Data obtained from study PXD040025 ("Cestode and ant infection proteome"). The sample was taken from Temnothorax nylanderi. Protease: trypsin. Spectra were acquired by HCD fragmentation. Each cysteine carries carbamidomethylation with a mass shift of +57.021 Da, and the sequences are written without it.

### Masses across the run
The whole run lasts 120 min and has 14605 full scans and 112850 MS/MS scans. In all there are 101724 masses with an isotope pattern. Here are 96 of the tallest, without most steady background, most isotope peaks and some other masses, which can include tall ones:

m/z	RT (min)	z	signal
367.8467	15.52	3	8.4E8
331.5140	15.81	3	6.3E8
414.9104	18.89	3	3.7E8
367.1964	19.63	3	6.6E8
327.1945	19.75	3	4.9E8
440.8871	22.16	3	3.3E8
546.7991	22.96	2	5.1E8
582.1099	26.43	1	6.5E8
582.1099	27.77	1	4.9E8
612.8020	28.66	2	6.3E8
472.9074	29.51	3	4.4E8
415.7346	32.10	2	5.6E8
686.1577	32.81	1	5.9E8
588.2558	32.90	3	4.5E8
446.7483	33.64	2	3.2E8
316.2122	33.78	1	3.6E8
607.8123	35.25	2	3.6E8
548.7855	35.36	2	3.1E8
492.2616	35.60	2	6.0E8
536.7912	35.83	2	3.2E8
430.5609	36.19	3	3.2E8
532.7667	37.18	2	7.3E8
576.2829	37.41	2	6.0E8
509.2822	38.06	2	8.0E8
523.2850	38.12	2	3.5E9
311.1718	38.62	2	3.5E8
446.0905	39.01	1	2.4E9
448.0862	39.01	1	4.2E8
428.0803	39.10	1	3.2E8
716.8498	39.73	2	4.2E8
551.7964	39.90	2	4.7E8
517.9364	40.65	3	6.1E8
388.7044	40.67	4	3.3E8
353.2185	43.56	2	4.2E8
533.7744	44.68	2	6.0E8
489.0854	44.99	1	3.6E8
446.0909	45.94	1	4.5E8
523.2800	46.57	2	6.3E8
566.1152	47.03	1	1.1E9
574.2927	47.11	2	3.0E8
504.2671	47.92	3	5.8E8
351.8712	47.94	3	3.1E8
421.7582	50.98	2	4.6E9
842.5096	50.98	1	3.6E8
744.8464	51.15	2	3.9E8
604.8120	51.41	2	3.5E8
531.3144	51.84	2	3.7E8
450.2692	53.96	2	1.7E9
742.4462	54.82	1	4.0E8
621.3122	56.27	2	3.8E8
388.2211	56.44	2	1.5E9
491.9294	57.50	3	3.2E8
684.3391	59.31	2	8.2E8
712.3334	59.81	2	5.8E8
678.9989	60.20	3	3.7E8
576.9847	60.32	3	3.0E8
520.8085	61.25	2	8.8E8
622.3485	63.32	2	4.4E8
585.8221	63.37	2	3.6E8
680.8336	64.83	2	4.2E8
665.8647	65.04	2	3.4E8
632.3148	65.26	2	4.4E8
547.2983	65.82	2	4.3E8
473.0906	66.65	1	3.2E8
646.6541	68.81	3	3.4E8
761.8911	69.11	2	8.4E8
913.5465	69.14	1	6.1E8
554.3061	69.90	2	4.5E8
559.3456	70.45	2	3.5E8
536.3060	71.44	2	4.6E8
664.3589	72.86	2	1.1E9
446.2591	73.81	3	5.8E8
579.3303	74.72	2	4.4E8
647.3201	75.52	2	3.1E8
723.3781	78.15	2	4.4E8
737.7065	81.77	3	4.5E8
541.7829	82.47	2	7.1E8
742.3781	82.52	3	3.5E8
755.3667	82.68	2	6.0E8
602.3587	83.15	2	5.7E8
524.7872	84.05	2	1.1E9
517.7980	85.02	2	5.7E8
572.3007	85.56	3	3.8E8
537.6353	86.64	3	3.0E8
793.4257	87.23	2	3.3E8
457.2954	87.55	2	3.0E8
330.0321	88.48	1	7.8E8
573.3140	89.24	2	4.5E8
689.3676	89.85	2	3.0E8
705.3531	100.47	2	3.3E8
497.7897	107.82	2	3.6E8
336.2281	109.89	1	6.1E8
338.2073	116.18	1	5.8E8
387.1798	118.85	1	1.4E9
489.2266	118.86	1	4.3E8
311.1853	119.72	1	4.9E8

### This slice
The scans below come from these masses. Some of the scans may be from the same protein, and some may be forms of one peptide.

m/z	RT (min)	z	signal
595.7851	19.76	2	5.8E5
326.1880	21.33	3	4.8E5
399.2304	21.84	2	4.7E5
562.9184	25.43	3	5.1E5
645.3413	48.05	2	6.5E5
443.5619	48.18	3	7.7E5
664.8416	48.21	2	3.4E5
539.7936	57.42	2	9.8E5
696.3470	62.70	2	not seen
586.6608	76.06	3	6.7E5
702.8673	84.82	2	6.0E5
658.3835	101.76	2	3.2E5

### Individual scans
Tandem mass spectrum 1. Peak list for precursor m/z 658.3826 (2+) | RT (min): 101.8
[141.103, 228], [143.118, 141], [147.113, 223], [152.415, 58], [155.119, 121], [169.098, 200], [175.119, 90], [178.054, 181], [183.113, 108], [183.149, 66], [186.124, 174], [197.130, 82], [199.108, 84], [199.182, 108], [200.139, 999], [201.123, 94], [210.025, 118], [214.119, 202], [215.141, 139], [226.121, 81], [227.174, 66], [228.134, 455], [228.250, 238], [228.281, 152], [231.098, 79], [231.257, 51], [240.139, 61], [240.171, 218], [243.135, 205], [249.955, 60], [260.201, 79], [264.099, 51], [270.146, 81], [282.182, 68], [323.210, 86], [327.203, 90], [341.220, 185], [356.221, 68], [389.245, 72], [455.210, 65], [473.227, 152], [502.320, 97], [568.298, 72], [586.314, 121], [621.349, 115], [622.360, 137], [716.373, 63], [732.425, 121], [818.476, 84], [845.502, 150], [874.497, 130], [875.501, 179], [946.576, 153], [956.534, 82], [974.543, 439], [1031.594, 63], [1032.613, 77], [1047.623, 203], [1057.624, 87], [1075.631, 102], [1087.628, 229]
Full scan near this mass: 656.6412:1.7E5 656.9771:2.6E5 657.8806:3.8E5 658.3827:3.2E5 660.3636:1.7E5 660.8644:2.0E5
Marked peaks: 147.113 [y1 +K]; 260.201 [y2 +I]; 389.245 [y3 +E]; 502.320 [y4 +L]; 732.425 [y6 +TE]; 845.502 [y7 +L]; 974.543 [y8 +E]; 1087.628 [y9 +I]; 228.134 [b2 +NL]; 341.220 [b3 +I]; 956.534 [y8-H2O]; 323.210 [b3-H2O]; 200.139 [a2]; 356.221 [int. LIE]; 473.227 [int. ELTE]
Suggested sequence: NLIELTELEIK at M+1 (prob. 0.99)
Source protein: Sorting nexin (LOC112454183, A0A6J1PPC5, Temnothorax curvispinosus)

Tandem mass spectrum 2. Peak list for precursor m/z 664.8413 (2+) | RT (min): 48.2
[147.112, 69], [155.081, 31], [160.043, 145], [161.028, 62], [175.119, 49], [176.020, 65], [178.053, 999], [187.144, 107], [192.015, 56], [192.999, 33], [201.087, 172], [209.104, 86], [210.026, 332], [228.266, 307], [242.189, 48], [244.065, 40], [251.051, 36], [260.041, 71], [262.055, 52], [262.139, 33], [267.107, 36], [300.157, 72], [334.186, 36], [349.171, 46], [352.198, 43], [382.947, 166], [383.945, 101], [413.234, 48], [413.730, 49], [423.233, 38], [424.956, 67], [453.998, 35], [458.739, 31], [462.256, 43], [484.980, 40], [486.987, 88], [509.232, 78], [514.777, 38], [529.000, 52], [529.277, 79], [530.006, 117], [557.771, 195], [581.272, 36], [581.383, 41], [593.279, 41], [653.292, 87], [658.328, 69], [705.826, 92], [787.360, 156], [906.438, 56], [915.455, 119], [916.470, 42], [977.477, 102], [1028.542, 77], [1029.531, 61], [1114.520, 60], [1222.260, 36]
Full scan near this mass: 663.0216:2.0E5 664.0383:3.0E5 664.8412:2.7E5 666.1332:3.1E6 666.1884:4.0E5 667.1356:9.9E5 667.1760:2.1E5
Marked peaks: 147.112 [y1 +K]; 262.139 [y2 +D]; 349.171 [y3 +S]; 462.256 [y4 +L]; 906.438 [y8]; 977.477 [y9 +A]; 557.771 [y10(2+) +H]; 352.198 [b3 +TIH]; 423.233 [b4 +A]; 334.186 [b3-H2O]; 187.144 [a2]
Suggested sequence: TIHADTIDLSDK (prob. 0.99)
Source protein: Sorting nexin (LOC112454183, A0A6J1PPC5, Temnothorax curvispinosus)

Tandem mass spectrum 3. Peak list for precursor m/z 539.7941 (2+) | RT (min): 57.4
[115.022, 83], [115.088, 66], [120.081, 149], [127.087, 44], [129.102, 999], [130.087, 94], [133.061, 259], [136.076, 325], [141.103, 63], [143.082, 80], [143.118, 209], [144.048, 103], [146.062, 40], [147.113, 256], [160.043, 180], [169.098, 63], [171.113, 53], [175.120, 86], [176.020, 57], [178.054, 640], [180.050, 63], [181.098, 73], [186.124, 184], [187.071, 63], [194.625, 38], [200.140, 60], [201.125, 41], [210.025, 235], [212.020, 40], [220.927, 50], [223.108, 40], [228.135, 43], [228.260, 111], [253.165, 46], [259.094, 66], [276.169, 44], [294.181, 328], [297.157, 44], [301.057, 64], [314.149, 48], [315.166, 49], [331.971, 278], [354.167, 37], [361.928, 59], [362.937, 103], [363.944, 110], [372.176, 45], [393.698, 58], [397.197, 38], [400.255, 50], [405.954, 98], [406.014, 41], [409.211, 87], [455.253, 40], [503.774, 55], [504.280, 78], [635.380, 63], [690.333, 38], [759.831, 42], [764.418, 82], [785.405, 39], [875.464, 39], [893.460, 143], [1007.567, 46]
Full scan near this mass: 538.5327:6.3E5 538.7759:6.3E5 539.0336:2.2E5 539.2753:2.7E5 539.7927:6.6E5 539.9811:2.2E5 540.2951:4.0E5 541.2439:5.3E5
Marked peaks: 147.113 [y1 +K]; 294.181 [y2 +F]; 409.211 [y3 +D]; 635.380 [y5 +LL]; 764.418 [y6 +E]; 893.460 [y7 +E]; 186.124 [b2 +GK]; 315.166 [b3 +E]; 785.405 [b7]; 129.102 [y1-H2O]; 130.087 [y1-NH3]; 276.169 [y2-H2O]; 504.280 [y4-H2O]; 875.464 [y7-H2O]; 169.098 [b2-NH3]; 297.157 [b3-H2O]; 354.167 [int. EEL-H2O]; 372.176 [int. EEL]; 120.081 [Imm-F]
Suggested sequence: GKEELLDFK (prob. 0.99)
Source protein: Sorting nexin (LOC112454183, A0A6J1PPC5, Temnothorax curvispinosus)

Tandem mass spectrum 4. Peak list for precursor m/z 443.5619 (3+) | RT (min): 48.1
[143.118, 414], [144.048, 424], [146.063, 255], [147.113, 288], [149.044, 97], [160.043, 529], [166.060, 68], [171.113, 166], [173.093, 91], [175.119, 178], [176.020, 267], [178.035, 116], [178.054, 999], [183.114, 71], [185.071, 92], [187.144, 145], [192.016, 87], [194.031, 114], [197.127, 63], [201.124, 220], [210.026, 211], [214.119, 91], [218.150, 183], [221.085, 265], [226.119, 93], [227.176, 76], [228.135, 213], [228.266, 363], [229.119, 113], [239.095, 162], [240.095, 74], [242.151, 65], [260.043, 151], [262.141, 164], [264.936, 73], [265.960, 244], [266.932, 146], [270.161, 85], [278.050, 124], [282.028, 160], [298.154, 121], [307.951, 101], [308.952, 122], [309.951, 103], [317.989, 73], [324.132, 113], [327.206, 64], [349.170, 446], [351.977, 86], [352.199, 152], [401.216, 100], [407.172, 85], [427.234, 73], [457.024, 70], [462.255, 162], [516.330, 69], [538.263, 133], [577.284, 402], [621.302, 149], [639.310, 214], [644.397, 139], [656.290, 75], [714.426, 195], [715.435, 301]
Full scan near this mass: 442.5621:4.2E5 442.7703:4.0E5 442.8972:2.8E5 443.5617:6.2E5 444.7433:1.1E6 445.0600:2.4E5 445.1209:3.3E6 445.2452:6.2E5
Same neutral mass as scan 2, at another charge and at about the same time. Recurring here: scan 2's b3, y1, y2, y3 and y4.
Marked peaks: 147.113 [y1 +K]; 262.141 [y2 +D]; 349.170 [y3 +S]; 462.255 [y4 +L]; 577.284 [y5 +D]; 352.199 [b3 +TIH]; 538.263 [b5 +AD]; 639.310 [b6 +T]; 197.127 [b2-H2O]; 621.302 [b6-H2O]; 187.144 [a2]; 324.132 [int. HAD]
Suggested sequence: TIHADTIDLSDK (prob. 0.99)
Source protein: Sorting nexin (LOC112454183, A0A6J1PPC5, Temnothorax curvispinosus)

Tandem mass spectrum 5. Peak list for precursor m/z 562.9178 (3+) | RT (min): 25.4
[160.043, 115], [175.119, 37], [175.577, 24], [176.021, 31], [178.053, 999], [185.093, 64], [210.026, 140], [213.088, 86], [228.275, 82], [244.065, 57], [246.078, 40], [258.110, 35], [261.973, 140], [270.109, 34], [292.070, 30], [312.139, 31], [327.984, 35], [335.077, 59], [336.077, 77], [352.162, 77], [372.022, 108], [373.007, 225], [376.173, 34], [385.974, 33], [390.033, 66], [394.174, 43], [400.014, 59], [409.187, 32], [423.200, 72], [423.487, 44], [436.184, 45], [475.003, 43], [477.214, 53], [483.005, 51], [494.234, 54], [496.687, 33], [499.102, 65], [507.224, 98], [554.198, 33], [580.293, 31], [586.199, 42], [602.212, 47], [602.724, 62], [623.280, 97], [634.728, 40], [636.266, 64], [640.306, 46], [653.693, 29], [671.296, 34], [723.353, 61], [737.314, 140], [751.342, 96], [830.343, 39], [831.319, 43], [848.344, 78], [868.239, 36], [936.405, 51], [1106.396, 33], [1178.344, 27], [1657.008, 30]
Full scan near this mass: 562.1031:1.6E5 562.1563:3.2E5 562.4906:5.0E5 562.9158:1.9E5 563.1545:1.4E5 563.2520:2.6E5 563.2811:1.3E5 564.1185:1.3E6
Marked peaks: 436.184 [y3 +CEK]; 507.224 [y4 +A]; 636.266 [y5 +E]; 737.314 [y6 +T]; 936.405 [y8 +AQ]; 352.162 [b3 +DVH]; 423.200 [b4 +A]; 494.234 [b5 +A]; 623.280 [b6 +E]; 312.139 [b6(2+)]; 751.342 [b7 +Q]; 376.173 [b7(2+)]; 848.344 [y7-NH3]; 409.187 [int. HAAE]
Suggested sequence: DVHAAEQAQTEACEK (prob. 0.99)
Source protein: Sorting nexin (LOC112454183, A0A6J1PPC5, Temnothorax curvispinosus)

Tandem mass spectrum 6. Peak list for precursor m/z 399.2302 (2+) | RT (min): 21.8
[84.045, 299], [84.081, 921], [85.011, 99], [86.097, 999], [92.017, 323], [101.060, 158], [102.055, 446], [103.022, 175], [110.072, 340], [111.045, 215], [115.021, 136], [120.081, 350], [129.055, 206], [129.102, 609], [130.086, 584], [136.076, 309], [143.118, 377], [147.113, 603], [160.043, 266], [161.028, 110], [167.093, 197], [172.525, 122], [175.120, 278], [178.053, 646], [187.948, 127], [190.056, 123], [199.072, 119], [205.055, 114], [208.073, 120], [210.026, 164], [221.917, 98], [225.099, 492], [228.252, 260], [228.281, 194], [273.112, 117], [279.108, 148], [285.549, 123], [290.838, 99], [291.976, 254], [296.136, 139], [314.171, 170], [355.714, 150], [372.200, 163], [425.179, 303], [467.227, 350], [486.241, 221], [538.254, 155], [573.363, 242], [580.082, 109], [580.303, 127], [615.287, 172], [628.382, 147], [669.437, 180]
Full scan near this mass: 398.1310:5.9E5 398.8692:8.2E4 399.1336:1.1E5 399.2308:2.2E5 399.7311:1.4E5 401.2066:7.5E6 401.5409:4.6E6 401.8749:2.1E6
Marked peaks: 147.113 [y1 +K]; 573.363 [y5]; 355.714 [y6(2+) +H]; 225.099 [b2 +SH]; 296.136 [b3 +A]; 425.179 [b4 +E]; 129.102 [y1-H2O]; 130.086 [y1-NH3]; 314.171 [int. AEL]; 84.045 [Imm-E-H2O]; 84.081 [Imm-K-NH3]; 86.097 [Imm-L/I]; 102.055 [Imm-E]; 110.072 [Imm-H]
Suggested sequence: SHAELLK (prob. 0.90)
Source protein: Sorting nexin (LOC112454183, A0A6J1PPC5, Temnothorax curvispinosus)

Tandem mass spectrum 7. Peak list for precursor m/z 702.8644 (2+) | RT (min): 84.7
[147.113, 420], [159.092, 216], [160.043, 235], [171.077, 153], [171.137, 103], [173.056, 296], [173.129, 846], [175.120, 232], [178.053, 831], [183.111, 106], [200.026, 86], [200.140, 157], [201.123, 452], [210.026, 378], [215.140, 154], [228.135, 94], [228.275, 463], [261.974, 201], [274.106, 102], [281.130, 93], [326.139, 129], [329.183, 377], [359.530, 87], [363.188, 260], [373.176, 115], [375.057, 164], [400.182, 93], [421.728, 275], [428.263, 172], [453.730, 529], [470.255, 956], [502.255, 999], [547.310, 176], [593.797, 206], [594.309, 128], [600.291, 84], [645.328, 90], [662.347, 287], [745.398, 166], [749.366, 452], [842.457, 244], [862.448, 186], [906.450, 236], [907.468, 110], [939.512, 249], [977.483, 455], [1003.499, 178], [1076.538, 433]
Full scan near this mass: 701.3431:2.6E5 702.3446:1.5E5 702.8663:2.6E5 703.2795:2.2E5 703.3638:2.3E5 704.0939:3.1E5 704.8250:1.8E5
Marked peaks: 147.113 [y1 +K]; 363.188 [y3 +SE]; 547.310 [y5 +AL]; 662.347 [y6 +D]; 749.366 [y7 +S]; 862.448 [y8 +I]; 977.483 [y9 +D]; 1076.538 [y10 +V]; 201.123 [b2 +SL]; 329.183 [b3 +Q]; 593.797 [y11-H2O(2+)]; 183.111 [b2-H2O]; 173.129 [a2]; 274.106 [int. SDA]
Suggested sequence: SLQVDISDALSEK (prob. 0.99)
Source protein: Sorting nexin (LOC112454183, A0A6J1PPC5, Temnothorax curvispinosus)

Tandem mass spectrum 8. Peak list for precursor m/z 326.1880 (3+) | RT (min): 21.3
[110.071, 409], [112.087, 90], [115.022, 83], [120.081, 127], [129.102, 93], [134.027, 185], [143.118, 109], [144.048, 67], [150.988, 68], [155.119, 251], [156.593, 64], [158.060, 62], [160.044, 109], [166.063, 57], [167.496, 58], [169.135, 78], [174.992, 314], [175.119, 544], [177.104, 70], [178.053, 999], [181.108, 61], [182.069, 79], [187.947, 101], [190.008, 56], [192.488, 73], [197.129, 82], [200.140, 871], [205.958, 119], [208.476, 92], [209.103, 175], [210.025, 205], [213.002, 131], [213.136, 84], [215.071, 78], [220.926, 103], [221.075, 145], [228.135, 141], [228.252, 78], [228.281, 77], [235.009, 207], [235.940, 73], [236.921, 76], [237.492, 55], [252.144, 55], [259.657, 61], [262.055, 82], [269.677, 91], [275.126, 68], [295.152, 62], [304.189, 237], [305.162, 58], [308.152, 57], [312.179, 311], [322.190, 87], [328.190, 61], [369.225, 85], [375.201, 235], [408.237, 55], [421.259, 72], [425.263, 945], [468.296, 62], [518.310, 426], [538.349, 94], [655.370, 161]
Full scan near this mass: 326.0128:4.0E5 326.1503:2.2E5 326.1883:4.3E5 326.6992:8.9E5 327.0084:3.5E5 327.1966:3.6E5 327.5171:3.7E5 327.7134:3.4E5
Marked peaks: 175.119 [y1 +R]; 421.259 [y3 +VF]; 518.310 [y4 +P]; 259.657 [y4(2+)]; 322.190 [b3 +LAH]; 655.370 [b6 +HPV]; 328.190 [b6(2+)]; 305.162 [y2-NH3]; 110.071 [Imm-H]; 112.087 [Imm-R-NH3]; 120.081 [Imm-F]
Suggested sequence: LAHHPVFR (prob. 0.99)
Source protein: Sorting nexin (LOC112454183, A0A6J1PPC5, Temnothorax curvispinosus)

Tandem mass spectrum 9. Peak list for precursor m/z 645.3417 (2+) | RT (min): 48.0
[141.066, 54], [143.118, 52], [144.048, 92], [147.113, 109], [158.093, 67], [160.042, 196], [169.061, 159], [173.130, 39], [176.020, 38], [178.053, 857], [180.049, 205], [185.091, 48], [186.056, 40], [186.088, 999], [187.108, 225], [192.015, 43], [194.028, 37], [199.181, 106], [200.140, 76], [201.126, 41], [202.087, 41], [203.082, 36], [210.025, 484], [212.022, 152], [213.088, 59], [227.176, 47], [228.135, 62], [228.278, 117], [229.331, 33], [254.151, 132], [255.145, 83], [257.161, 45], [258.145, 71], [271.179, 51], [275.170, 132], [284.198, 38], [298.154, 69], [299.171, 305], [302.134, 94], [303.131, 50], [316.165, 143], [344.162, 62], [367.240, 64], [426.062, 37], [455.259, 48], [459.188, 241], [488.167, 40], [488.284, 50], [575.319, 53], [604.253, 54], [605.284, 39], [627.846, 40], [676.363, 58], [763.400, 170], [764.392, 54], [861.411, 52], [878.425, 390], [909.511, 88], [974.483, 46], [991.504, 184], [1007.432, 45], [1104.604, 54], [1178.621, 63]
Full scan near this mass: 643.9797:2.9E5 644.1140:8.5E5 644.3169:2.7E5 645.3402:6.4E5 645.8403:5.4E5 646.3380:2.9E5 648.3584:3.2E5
Marked peaks: 147.113 [y1 +K]; 275.170 [y2 +Q]; 488.284 [y4 +NV]; 575.319 [y5 +S]; 676.363 [y6 +T]; 763.400 [y7 +S]; 878.425 [y8 +D]; 991.504 [y9 +L]; 1104.604 [y10 +L]; 186.088 [b2 +AN]; 299.171 [b3 +L]; 257.161 [y2-H2O]; 258.145 [y2-NH3]; 861.411 [y8-NH3]; 974.483 [y9-NH3]; 169.061 [b2-NH3]; 158.093 [a2]; 271.179 [a3]; 303.131 [int. TSN]
Suggested sequence: ANLLDSTSNVQK (prob. 0.75)

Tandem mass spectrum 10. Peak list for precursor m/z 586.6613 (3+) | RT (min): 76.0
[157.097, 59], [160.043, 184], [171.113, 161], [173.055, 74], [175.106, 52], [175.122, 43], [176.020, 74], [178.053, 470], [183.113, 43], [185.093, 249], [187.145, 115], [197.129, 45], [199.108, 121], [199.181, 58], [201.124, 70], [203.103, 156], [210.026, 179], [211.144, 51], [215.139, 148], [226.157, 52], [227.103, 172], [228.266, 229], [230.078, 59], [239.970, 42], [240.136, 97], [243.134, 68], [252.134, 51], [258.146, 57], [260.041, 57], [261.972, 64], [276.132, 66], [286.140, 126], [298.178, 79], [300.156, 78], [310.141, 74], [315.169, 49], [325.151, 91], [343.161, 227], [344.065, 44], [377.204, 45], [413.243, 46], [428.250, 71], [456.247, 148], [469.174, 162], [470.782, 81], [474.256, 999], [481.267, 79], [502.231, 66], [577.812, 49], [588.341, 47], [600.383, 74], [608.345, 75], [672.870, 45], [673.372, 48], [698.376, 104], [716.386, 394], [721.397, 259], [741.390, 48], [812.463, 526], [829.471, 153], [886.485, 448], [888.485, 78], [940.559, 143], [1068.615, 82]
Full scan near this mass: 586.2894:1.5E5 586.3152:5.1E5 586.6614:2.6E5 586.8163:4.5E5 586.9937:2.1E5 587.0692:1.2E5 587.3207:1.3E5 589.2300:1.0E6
Marked peaks: 175.122 [y1 +R]; 600.383 [y5]; 812.463 [y7 +PD]; 940.559 [y8 +K]; 470.782 [y8(2+)]; 1068.615 [y9 +Q]; 608.345 [y10(2+) +F]; 672.870 [y11(2+) +E]; 721.397 [y12(2+) +P]; 481.267 [y12(3+)]; 203.103 [b2 +TT]; 413.243 [b4 +LP]; 698.376 [y6-NH3]; 185.093 [b2-H2O]; 298.178 [b3-H2O]; 175.106 [a2]; 343.161 [int. DNL]; 502.231 [int. PEFQ]; 673.372 [y11(2+)+i]
Suggested sequence: TTLPEFQKPDNLVVR at M+1 (prob. 0.99)
Source protein: Sorting nexin (LOC112454183, A0A6J1PPC5, Temnothorax curvispinosus)

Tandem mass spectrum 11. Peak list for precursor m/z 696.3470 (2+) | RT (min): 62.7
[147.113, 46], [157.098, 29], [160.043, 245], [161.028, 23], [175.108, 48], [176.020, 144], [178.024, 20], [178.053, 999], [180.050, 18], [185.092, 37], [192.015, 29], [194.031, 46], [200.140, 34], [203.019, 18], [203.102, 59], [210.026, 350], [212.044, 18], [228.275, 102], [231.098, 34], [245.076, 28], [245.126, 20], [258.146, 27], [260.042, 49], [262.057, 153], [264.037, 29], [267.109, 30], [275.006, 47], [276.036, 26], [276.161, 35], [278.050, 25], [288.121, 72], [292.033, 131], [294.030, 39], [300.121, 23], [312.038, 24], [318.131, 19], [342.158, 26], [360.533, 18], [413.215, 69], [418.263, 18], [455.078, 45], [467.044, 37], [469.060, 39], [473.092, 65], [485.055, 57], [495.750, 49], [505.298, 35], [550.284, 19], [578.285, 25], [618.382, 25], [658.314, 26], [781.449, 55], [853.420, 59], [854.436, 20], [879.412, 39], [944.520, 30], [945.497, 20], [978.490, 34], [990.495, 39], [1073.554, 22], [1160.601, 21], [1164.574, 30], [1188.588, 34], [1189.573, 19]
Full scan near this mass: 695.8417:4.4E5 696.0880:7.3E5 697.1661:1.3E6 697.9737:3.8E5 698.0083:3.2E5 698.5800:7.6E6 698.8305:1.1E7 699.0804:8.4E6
Marked peaks: 147.113 [y1 +K]; 418.263 [y4 +ATV]; 505.298 [y5 +S]; 618.382 [y6 +L]; 781.449 [y7 +Y]; 944.520 [y8 +Y]; 1073.554 [y9 +E]; 1188.588 [y10 +D]; 203.102 [b2 +TT]; 318.131 [b3 +D]; 185.092 [b2-H2O]; 300.121 [b3-H2O]; 175.108 [a2]
Suggested sequence: TTDEYYLSATVK at M+1 (prob. 0.90)
Source protein: Sorting nexin (LOC112454183, A0A6J1PPC5, Temnothorax curvispinosus)

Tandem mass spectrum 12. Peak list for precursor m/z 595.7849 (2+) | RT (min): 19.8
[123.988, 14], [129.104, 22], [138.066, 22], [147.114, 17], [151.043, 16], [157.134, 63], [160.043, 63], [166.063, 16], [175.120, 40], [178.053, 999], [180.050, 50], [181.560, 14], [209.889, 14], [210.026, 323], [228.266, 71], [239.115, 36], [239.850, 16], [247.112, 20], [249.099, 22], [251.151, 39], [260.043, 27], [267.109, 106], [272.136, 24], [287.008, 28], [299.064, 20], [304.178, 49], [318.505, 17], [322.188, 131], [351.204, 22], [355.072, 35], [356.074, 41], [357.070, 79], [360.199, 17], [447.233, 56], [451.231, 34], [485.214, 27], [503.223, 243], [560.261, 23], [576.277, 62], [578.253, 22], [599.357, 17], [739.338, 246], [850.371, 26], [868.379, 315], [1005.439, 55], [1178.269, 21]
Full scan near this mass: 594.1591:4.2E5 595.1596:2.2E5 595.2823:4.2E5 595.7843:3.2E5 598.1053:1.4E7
Marked peaks: 175.120 [y1 +R]; 360.199 [y3 +AN]; 447.233 [y4 +S]; 576.277 [y5 +E]; 739.338 [y6 +Y]; 868.379 [y7 +E]; 1005.439 [y8 +H]; 503.223 [y8(2+)]; 322.188 [b3 +ALH]; 451.231 [b4 +E]; 272.136 [y2-NH3]; 850.371 [y7-H2O]; 304.178 [b3-H2O]; 157.134 [a2]
Suggested sequence: ALHEYESANR at M+1 (prob. 0.99)
Source protein: Sorting nexin (LOC112454183, A0A6J1PPC5, Temnothorax curvispinosus)

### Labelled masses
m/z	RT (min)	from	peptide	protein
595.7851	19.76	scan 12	ALHEYESANR at M+1	Sorting nexin (A0A6J1PPC5)
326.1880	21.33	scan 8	LAHHPVFR	Sorting nexin (A0A6J1PPC5)
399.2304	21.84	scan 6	SHAELLK	Sorting nexin (A0A6J1PPC5)
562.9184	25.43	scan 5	DVHAAEQAQTEACEK	Sorting nexin (A0A6J1PPC5)
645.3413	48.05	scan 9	ANLLDSTSNVQK (uncertain)	-
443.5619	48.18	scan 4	TIHADTIDLSDK	Sorting nexin (A0A6J1PPC5)
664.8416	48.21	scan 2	TIHADTIDLSDK	Sorting nexin (A0A6J1PPC5)
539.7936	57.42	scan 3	GKEELLDFK	Sorting nexin (A0A6J1PPC5)
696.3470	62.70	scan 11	TTDEYYLSATVK at M+1	Sorting nexin (A0A6J1PPC5)
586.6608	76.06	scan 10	TTLPEFQKPDNLVVR at M+1	Sorting nexin (A0A6J1PPC5)
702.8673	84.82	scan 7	SLQVDISDALSEK	Sorting nexin (A0A6J1PPC5)
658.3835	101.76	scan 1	NLIELTELEIK at M+1	Sorting nexin (A0A6J1PPC5)

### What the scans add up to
- Scans 1, 2, 3, 4, 5, 6, 7, 8, 10, 11 and 12: 10 peptides of Sorting nexin (LOC112454183, A0A6J1PPC5, Temnothorax curvispinosus). These scans cover residues 24-48, 59-73, 156-163, 199-210, 322-331, 342-356, 364-372, 382-392 and 396-402 of its 411 residues.